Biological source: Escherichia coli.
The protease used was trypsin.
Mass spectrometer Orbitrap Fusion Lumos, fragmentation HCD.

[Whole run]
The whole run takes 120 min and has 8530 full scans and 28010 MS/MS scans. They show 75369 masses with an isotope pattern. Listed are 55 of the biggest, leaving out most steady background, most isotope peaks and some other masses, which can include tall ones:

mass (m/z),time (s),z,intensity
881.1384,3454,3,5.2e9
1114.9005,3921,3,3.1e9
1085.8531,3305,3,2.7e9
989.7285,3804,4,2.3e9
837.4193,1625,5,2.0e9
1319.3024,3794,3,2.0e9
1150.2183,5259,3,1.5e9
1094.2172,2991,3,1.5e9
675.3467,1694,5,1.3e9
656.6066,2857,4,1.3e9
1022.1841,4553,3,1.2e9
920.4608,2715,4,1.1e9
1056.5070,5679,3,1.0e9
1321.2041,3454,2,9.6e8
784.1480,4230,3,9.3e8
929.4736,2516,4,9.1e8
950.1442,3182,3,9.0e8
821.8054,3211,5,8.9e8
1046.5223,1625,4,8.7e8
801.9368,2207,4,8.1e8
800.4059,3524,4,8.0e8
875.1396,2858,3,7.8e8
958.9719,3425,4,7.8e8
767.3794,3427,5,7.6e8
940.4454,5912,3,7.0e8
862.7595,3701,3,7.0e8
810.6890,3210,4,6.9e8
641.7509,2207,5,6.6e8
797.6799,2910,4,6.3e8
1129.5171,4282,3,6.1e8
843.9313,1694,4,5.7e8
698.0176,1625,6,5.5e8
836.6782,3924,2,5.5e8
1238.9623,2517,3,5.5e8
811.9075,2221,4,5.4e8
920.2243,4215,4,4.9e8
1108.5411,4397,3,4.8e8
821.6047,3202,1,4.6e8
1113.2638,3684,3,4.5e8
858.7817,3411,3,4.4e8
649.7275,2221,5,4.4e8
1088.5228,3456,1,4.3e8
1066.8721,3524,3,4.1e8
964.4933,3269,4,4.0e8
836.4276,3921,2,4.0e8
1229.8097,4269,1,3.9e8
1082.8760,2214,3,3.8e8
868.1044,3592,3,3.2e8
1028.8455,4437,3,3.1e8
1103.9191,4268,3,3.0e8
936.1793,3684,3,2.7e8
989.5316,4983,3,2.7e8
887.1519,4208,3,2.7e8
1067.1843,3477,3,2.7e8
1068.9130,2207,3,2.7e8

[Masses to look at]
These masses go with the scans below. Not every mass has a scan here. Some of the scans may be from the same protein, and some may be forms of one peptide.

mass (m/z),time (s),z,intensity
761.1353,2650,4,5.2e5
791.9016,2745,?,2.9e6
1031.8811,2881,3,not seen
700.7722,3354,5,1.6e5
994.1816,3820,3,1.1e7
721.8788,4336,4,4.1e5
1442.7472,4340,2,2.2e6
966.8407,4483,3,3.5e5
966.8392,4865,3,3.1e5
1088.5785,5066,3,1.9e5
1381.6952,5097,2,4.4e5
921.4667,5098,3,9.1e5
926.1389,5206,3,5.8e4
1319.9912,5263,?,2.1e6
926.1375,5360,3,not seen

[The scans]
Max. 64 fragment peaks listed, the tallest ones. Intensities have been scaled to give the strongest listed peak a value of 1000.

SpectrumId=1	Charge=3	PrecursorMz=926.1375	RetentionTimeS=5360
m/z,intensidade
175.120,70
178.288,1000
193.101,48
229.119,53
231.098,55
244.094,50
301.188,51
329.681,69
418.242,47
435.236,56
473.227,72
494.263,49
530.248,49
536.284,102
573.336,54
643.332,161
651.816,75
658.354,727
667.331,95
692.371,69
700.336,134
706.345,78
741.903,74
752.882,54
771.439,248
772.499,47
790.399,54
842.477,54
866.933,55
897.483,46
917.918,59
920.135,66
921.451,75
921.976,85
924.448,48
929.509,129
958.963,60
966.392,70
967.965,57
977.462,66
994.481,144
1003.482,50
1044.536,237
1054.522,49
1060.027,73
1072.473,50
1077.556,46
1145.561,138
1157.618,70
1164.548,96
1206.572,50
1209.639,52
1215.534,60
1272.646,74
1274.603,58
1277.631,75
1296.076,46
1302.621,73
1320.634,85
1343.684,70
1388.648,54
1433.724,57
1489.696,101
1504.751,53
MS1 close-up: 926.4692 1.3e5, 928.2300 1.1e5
ID: TELEGIFNDSTLLADLDSALPE(+14.02)GSVR (85%); alternatively another sequence or form (15%)
Protein: Formyltetrahydrofolate deformylase (purU, P37051)
Identified fragments: {"y1": 175.120, "y4": 418.242, "y6": 658.354, "y6^2+": 329.681, "y7": 771.439, "y8": 842.477, "y9": 929.509, "y10": 1044.536, "y11": 1157.618, "y12": 1272.646, "y13": 1343.684, "b2": 231.098, "b4": 473.227, "b5": 530.248, "b6": 643.332, "b7": 790.399, "b12": 1320.634, "b13": 1433.724, "b14": 1504.751, "b12-18": 1302.621, "p-18^3+": 920.135}

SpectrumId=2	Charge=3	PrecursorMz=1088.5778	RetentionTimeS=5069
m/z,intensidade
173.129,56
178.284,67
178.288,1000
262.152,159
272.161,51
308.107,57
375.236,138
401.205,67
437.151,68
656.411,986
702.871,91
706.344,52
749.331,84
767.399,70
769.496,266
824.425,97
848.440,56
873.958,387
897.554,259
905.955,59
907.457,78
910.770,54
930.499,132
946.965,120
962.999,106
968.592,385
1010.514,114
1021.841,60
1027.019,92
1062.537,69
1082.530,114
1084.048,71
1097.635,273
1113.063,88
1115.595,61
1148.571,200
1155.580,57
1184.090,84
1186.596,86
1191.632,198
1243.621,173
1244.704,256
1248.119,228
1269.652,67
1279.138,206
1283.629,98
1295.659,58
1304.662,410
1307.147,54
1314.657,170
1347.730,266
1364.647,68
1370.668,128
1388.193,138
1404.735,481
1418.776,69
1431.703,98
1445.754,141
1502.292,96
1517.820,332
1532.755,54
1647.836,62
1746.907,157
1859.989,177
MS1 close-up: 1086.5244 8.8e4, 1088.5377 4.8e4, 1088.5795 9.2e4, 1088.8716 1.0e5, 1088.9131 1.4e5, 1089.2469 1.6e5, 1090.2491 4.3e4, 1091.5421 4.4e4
ID: LADVQTLLHEAGVADNVIC(+57.02)FEAQIPLALSR (99%)
Protein: Transcriptional repressor PaaX (paaX, P76086)
Identified fragments: {"y2": 262.152, "y3": 375.236, "y6": 656.411, "y7": 769.496, "y8": 897.554, "y9": 968.592, "y10": 1097.635, "y11": 1244.704, "y12": 1404.735, "y12^2+": 702.871, "y13": 1517.820, "b11": 1191.632, "b13": 1347.730, "b14": 1418.776, "b15^2+": 767.399, "b16": 1647.836, "b16^2+": 824.425, "b17": 1746.907, "b17^2+": 873.958, "b18": 1859.989, "b18^2+": 930.499, "b19^2+": 1010.514, "b20^2+": 1084.048, "b21^2+": 1148.571, "b22^2+": 1184.090, "b23^2+": 1248.119, "b24^2+": 1304.662, "b24-18^2+": 1295.659, "a3": 272.161, "internal C(+57.02)F": 308.107, "internal C(+57.02)FE": 437.151}

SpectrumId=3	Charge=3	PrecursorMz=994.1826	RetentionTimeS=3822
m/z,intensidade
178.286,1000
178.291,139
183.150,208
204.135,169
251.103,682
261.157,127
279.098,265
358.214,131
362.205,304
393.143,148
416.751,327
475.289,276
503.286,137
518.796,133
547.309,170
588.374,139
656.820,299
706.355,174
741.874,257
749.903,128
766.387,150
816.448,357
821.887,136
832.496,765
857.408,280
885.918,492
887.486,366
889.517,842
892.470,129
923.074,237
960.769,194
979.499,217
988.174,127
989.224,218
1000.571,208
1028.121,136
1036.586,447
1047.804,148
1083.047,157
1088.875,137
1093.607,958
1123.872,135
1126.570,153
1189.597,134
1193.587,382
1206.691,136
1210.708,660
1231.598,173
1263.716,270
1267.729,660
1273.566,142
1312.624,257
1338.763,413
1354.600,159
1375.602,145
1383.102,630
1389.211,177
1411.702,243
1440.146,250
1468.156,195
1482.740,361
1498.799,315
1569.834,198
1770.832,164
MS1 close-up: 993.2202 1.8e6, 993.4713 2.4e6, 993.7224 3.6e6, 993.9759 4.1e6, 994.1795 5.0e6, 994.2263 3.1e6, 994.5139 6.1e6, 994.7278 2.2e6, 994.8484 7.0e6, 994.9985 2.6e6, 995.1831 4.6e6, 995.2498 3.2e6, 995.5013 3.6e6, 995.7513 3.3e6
ID: AQASTHGIGK(+27.99)FADVAC(+57.02)AGPLLAAELDALGK (80%); alternatively another sequence or form (20%)
Protein: Phosphoglycerate kinase (pgk, Q8XD03), if the peptide is right
Identified fragments: {"y2": 204.135, "y5": 503.286, "y8": 816.448, "y9": 887.486, "y10": 1000.571, "y12": 1210.708, "y13": 1267.729, "y14": 1338.763, "y15": 1498.799, "y15^2+": 749.903, "y16": 1569.834, "y18^2+": 892.470, "b8": 766.387, "b10": 979.499, "b11": 1126.570, "b13": 1312.624, "b13^2+": 656.820, "b14": 1411.702, "b14^2+": 706.355, "b15": 1482.740, "b15^2+": 741.874, "b16^2+": 821.887, "b17^2+": 857.408, "b18": 1770.832, "b18^2+": 885.918, "b22^2+": 1083.047, "b28^2+": 1389.211, "p-18^3+": 988.174}

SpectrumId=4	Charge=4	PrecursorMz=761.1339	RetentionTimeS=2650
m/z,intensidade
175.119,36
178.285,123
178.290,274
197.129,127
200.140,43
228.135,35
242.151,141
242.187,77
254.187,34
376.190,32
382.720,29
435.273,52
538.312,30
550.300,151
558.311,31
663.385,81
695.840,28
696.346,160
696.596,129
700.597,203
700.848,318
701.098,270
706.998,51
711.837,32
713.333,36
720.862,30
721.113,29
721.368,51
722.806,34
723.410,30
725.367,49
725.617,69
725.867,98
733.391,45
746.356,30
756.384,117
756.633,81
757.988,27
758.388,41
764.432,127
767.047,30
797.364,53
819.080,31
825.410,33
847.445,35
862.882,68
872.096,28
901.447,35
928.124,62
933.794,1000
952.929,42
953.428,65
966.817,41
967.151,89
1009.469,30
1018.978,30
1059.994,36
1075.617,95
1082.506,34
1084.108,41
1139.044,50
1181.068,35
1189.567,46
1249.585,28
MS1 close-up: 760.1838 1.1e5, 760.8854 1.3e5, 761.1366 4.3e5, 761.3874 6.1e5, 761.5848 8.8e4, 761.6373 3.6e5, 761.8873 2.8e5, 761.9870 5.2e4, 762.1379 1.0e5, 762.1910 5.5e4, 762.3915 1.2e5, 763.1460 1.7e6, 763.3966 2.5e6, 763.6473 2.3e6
ID: AAVPAVQTEHC(+57.02)FLTHGDMPTLTIDIFR with an M+1 precursor (90%)
Protein: Molybdenum cofactor cytidylyltransferase (mocA, Q46810)
Identified fragments: {"y1": 175.119, "y3": 435.273, "y4": 550.300, "y5": 663.385, "y6": 764.432, "y6^2+": 382.720, "y9": 1075.617, "y9^2+": 538.312, "y13^2+": 758.388, "y23^3+": 901.447, "y24^3+": 933.794, "y24^4+": 700.597, "y25^3+": 966.817, "y25^4+": 725.367, "b3": 242.151, "b20^2+": 1082.506, "b21^2+": 1139.044, "b22^2+": 1189.567, "b22-17^2+": 1181.068, "p-18^4+": 756.384, "p-17^4+": 756.633, "internal VP": 197.129, "internal VQ-28": 200.140, "internal VQ": 228.135, "internal DIF": 376.190, "y24^4+ isotope": 700.848, "y24^4+ 2nd isotope": 701.098, "y25^4+ isotope": 725.617, "y25^4+ 2nd isotope": 725.867, "y25^3+ isotope": 967.151}

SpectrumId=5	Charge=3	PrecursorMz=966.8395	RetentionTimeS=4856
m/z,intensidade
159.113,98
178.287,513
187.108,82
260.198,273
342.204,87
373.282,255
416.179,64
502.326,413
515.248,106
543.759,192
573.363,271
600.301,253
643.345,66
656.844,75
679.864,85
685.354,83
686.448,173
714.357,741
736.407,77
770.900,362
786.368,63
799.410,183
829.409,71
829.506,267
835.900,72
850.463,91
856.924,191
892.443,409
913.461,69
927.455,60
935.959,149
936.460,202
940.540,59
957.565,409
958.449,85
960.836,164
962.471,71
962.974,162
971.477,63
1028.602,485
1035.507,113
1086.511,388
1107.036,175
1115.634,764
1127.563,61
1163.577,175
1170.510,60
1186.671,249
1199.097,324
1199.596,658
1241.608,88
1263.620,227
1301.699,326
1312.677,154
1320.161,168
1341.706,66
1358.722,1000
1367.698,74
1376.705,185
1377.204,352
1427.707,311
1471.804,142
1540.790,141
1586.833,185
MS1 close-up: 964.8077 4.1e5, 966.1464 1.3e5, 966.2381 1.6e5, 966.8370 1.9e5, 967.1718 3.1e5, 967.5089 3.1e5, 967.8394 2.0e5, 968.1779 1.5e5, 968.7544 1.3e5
ID: SVNDVKADEQILDIGDASAQE(+14.02)LAEILK (90%)
Protein: Phosphoglycerate kinase (pgk, Q8XD03)
Identified fragments: {"y2": 260.198, "y3": 373.282, "y4": 502.326, "y5": 573.363, "y6": 686.448, "y7": 829.506, "y8": 957.565, "y9": 1028.602, "y10": 1115.634, "y11": 1186.671, "y12": 1301.699, "y13": 1358.722, "y13^2+": 679.864, "y14": 1471.804, "y14^2+": 736.407, "y15": 1586.833, "y16^2+": 850.463, "b2": 187.108, "b4": 416.179, "b5": 515.248, "b6": 643.345, "b8": 829.409, "b9": 958.449, "b10": 1086.511, "b10^2+": 543.759, "b11": 1199.596, "b11^2+": 600.301, "b12": 1312.677, "b12^2+": 656.844, "b13": 1427.707, "b13^2+": 714.357, "b14": 1540.790, "b14^2+": 770.900, "b15^2+": 799.410, "b16^2+": 856.924, "b17^2+": 892.443, "b18^2+": 935.959, "b19^2+": 971.477, "b20^2+": 1035.507, "b21^2+": 1107.036, "b22^2+": 1163.577, "b23^2+": 1199.097, "b24^2+": 1263.620, "b25^2+": 1320.161, "b26^2+": 1376.705, "y8-17": 940.540, "y13-17": 1341.706, "b19-18^2+": 962.471, "b26-18^2+": 1367.698, "a2": 159.113, "p-18^3+": 960.836, "internal ILD": 342.204, "b18^2+ isotope": 936.460, "b19-18^2+ isotope": 962.974, "b26^2+ isotope": 1377.204}

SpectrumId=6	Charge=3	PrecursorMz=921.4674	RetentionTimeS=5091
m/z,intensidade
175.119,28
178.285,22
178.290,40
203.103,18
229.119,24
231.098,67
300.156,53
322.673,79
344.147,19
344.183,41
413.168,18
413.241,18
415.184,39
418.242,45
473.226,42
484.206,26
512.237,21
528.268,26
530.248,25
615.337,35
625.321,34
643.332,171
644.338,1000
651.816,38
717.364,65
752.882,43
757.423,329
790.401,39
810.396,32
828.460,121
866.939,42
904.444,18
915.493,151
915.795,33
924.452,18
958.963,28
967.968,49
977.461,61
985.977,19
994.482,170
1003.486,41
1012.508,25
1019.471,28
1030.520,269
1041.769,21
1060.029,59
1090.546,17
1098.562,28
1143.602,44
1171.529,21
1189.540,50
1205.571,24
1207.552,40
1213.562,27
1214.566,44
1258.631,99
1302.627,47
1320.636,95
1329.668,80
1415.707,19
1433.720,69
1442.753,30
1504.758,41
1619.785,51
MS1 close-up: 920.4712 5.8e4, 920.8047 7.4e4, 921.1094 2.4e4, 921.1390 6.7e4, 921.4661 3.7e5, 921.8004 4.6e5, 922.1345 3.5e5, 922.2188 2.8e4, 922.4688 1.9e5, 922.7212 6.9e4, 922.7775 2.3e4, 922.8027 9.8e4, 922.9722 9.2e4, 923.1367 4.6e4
Compared with scan 1, the neutral mass is about 14.01 Da lighter. Recurring here: scan 1's b5, b6, b7, b12, b13, b14, y1 and y4. Shifted by that mass, divided by the ion's charge: that scan's y6 to 644.338, y6^2+ to 322.673, y7 to 757.423, y8 to 828.460, y9 to 915.493.
ID: TELEGIFNDSTLLADLDSALPEGSVR (99%)
Protein: Formyltetrahydrofolate deformylase (purU, P37051)
Identified fragments: {"y1": 175.119, "y4": 418.242, "y6": 644.338, "y6^2+": 322.673, "y7": 757.423, "y8": 828.460, "y9": 915.493, "y10": 1030.520, "y11": 1143.602, "y12": 1258.631, "y13": 1329.668, "y14": 1442.753, "b2": 231.098, "b3": 344.183, "b4": 473.226, "b5": 530.248, "b6": 643.332, "b7": 790.401, "b8": 904.444, "b9": 1019.471, "b11": 1207.552, "b12": 1320.636, "b13": 1433.720, "b14": 1504.758, "b15": 1619.785, "y10-18": 1012.508, "b5-18": 512.237, "b6-18": 625.321, "b11-18": 1189.540, "b12-18": 1302.627, "b13-18": 1415.707, "a2": 203.103, "a6": 615.337, "p-17^3+": 915.795, "internal DL": 229.119, "internal LEG": 300.156, "internal DLD": 344.147, "internal LEGI": 413.241, "internal ADLD": 415.184}

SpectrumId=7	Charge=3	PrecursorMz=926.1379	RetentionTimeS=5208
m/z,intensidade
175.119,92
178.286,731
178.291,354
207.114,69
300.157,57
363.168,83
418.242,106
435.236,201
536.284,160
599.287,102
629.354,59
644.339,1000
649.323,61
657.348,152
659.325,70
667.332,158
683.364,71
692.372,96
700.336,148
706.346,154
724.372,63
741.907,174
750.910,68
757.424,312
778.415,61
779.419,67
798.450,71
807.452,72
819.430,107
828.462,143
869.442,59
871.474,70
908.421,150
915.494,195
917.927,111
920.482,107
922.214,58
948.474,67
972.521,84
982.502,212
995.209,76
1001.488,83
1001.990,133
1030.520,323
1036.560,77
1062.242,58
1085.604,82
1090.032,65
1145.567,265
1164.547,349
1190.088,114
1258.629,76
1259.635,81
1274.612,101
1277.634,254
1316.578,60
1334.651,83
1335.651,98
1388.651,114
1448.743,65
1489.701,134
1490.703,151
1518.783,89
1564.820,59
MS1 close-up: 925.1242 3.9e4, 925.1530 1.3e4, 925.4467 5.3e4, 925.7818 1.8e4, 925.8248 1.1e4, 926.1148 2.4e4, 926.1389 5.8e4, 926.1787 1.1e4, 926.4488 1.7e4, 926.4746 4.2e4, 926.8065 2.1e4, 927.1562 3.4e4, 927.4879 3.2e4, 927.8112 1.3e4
ID: TELE(+14.02)GIFNDSTLLADLDSALPEGSVR (20%); alternatively TE(+14.02)LEGIFNDSTLLADLDSALPEGSVR (20%); alternatively another sequence or form (60%)
Positional isomers that this scan does not fully resolve.
Protein: Formyltetrahydrofolate deformylase (purU, P37051), if the peptide is right
Identified fragments under the best match: {"y1": 175.119, "y4": 418.242, "y6": 644.339, "y7": 757.424, "y8": 828.462, "y9": 915.494, "y10": 1030.520, "y12": 1258.629, "b6": 657.348, "b12": 1334.651, "b14": 1518.783, "a6": 629.354, "internal LAD": 300.157, "y12 isotope": 1259.635, "b12 isotope": 1335.651}

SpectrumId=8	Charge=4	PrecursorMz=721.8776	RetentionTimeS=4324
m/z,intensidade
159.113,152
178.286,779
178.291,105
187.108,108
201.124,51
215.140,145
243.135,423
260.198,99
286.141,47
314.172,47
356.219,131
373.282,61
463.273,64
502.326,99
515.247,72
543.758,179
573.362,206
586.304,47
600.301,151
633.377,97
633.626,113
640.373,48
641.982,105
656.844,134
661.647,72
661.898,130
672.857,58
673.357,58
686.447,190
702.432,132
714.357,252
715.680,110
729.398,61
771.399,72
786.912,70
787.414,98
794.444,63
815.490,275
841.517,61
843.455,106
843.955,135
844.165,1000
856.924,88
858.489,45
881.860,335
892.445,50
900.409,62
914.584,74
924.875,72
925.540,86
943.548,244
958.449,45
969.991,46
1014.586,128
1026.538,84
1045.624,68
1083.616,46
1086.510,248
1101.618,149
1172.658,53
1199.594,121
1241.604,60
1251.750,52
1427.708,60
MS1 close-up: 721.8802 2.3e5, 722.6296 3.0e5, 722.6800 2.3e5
Against scan 5, this peptide measures about 14.02 Da lighter. Recurring here: that scan's b13^2+, b16^2+, b17^2+, y2, y3, y4, y5 and y6. Moved by the same mass: scan 5's y7 to 815.490, y8 to 943.548, y9 to 1014.586, y10 to 1101.618, y11 to 1172.658.
ID: SVNDVKADEQILDIGDASAQELAEILK (99%)
Protein: Phosphoglycerate kinase (pgk, Q8XD03)
Identified fragments: {"y2": 260.198, "y3": 373.282, "y4": 502.326, "y5": 573.362, "y6": 686.447, "y7": 815.490, "y8": 943.548, "y9": 1014.586, "y10": 1101.618, "y11": 1172.658, "y13^2+": 672.857, "y14^2+": 729.398, "y15^2+": 786.912, "y16^2+": 843.455, "b2": 187.108, "b5": 515.247, "b9": 958.449, "b10": 1086.510, "b10^2+": 543.758, "b11": 1199.594, "b11^2+": 600.301, "b12^2+": 656.844, "b13": 1427.708, "b13^2+": 714.357, "b16^2+": 856.924, "b17^2+": 892.445, "y8-18": 925.540, "y8-18^2+": 463.273, "y10-18": 1083.616, "a2": 159.113, "internal EL-28": 215.140, "internal EL": 243.135, "internal DIG": 286.141, "internal ELA": 314.172, "internal EIL": 356.219, "y13^2+ isotope": 673.357, "y15^2+ isotope": 787.414, "y16^2+ isotope": 843.955}

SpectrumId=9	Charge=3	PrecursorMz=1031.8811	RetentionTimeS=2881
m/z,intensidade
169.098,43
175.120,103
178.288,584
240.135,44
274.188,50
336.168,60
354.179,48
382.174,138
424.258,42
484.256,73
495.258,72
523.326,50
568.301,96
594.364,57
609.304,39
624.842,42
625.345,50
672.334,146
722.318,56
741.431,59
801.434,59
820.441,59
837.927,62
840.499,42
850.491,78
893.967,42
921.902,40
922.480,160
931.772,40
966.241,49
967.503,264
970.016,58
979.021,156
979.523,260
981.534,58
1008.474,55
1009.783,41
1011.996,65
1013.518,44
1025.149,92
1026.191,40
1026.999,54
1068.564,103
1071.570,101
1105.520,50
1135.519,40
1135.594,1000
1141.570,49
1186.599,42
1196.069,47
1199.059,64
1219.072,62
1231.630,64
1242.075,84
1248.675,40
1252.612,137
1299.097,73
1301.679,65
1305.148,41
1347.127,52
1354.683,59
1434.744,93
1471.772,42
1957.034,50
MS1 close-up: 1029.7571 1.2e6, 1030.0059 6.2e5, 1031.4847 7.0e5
ID: VAPAALAFVSEKGETSVGELPAPGSLYFQR with an M+2 precursor (90%)
Protein: Transcriptional repressor PaaX (paaX, P76086)
Identified fragments: {"y1": 175.120, "y8": 967.503, "y8^2+": 484.256, "y10": 1135.594, "y10^2+": 568.301, "y11": 1248.675, "y11^2+": 624.842, "y13": 1434.744, "b6": 523.326, "b7": 594.364, "b8": 741.431, "b9": 840.499, "b15": 1471.772, "b19^2+": 922.480, "b20": 1957.034, "b20^2+": 979.021, "b17-18^2+": 820.441, "b20-18^2+": 970.016, "internal AP": 169.098, "internal APA": 240.135, "internal PAALA": 424.258, "y11^2+ isotope": 625.345, "b20^2+ isotope": 979.523}

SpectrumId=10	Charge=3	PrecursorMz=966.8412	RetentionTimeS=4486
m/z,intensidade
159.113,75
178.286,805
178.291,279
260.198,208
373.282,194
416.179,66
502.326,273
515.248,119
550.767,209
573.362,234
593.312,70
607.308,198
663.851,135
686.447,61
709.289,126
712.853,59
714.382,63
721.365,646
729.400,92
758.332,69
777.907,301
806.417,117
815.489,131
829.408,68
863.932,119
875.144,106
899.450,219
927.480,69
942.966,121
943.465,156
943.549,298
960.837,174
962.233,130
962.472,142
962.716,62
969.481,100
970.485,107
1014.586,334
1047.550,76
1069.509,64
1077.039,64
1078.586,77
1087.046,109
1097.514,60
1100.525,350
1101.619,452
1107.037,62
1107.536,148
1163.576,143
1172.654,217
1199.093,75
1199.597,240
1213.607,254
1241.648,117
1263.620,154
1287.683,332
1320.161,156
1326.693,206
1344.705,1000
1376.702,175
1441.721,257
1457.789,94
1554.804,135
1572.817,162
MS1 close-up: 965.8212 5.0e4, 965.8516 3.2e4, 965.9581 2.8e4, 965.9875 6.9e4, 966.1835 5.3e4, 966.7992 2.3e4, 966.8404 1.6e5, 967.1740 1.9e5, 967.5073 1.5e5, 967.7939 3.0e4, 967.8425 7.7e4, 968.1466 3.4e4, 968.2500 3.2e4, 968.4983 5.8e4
Same precursor as scan 5, but 6 min earlier. A modification may sit on another residue here, which would move the fragments between the two sites. Shared peaks include scan 5's b24^2+, b25^2+, b26^2+, y2, y3, y4, y5 and y6.
ID: SVNDVKADE(+14.02)QILDIGDASAQELAEILK (85%); alternatively another sequence or form (15%)
Protein: Phosphoglycerate kinase (pgk, Q8XD03)
Identified fragments: {"y2": 260.198, "y3": 373.282, "y4": 502.326, "y5": 573.362, "y6": 686.447, "y7": 815.489, "y8": 943.549, "y9": 1014.586, "y10": 1101.619, "y11": 1172.654, "y12": 1287.683, "y13": 1344.705, "y14": 1457.789, "y14^2+": 729.400, "y15": 1572.817, "b4": 416.179, "b5": 515.248, "b7": 714.382, "b8": 829.408, "b10": 1100.525, "b10^2+": 550.767, "b11": 1213.607, "b11^2+": 607.308, "b12": 1326.693, "b12^2+": 663.851, "b13": 1441.721, "b13^2+": 721.365, "b14": 1554.804, "b14^2+": 777.907, "b15^2+": 806.417, "b16^2+": 863.932, "b17^2+": 899.450, "b18^2+": 942.966, "b21^2+": 1107.037, "b22^2+": 1163.576, "b23^2+": 1199.093, "b24^2+": 1263.620, "b25^2+": 1320.161, "b26^2+": 1376.702, "b13-17^2+": 712.853, "b19-18^2+": 969.481, "a2": 159.113, "p-18^3+": 960.837, "b18^2+ isotope": 943.465, "b21^2+ isotope": 1107.536}

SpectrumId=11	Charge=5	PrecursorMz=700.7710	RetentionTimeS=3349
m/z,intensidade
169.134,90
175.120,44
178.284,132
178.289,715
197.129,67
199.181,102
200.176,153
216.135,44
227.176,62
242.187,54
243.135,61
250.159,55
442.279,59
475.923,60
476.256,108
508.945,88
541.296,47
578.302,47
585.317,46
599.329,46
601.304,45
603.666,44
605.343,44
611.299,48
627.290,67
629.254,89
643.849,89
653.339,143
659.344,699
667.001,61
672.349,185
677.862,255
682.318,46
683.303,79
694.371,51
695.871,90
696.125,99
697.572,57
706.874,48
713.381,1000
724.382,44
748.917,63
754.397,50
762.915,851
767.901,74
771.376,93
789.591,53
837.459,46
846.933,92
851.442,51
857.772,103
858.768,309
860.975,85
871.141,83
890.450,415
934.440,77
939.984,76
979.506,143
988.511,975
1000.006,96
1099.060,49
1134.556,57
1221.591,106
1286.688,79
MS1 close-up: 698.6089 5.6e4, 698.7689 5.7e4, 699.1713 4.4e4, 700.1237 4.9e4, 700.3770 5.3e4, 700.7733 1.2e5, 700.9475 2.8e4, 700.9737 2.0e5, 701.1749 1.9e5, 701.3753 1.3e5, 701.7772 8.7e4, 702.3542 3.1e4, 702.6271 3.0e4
ID: SKLDTFIQHAVNAVPVSGTSLISSLYGDSLSHR (90%)
Protein: Transcriptional repressor PaaX (paaX, P76086)
Identified fragments: {"y1": 175.120, "y5": 599.329, "y7": 771.376, "y8": 934.440, "y10": 1134.556, "y11": 1221.591, "y11^2+": 611.299, "y13^2+": 724.382, "y14^2+": 767.901, "y16^2+": 846.933, "y17^2+": 890.450, "y18^2+": 939.984, "y19^2+": 988.511, "y19^3+": 659.344, "b2": 216.135, "b12^2+": 677.862, "b13^2+": 713.381, "b13^3+": 475.923, "b14^2+": 762.915, "b14^3+": 508.945, "b15^3+": 541.296, "b16^2+": 860.975, "y19-18^2+": 979.506, "b14-17^2+": 754.397, "internal VP-28": 169.134, "internal VP": 197.129, "internal LI-28": 199.181, "internal LI": 227.176, "internal KL": 242.187}

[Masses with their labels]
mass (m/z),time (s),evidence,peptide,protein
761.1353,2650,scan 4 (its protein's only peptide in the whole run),AAVPAVQTEHC(+57.02)FLTHGDMPTLTIDIFR with an M+1 precursor,mocA (rests on one peptide)
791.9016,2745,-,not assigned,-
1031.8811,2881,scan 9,VAPAALAFVSEKGETSVGELPAPGSLYFQR with an M+2 precursor,paaX
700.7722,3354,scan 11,SKLDTFIQHAVNAVPVSGTSLISSLYGDSLSHR,paaX
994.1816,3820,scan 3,AQASTHGIGK(+27.99)FADVAC(+57.02)AGPLLAAELDALGK (uncertain),"pgk, if the peptide is right"
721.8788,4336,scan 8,SVNDVKADEQILDIGDASAQELAEILK,pgk
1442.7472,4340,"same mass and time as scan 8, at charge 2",SVNDVKADEQILDIGDASAQELAEILK,pgk
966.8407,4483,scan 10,SVNDVKADE(+14.02)QILDIGDASAQELAEILK,pgk
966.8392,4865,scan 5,SVNDVKADEQILDIGDASAQE(+14.02)LAEILK,pgk
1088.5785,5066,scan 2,LADVQTLLHEAGVADNVIC(+57.02)FEAQIPLALSR,paaX
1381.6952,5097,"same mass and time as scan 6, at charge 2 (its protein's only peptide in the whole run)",TELEGIFNDSTLLADLDSALPEGSVR,purU (rests on one peptide)
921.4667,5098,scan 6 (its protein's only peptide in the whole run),TELEGIFNDSTLLADLDSALPEGSVR,purU (rests on one peptide)
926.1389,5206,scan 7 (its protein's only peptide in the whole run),TELE(+14.02)GIFNDSTLLADLDSALPEGSVR (only a guess),"purU, if the peptide is right (rests on one peptide)"
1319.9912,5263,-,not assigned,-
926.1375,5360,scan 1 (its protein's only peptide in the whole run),TELEGIFNDSTLLADLDSALPE(+14.02)GSVR,purU (rests on one peptide)

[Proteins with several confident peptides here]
- Scans 2, 9 and 11: 3 peptides of Transcriptional repressor PaaX (paaX, P76086). These scans cover residues 2-34, 150-179 and 271-300 of its 316 residues.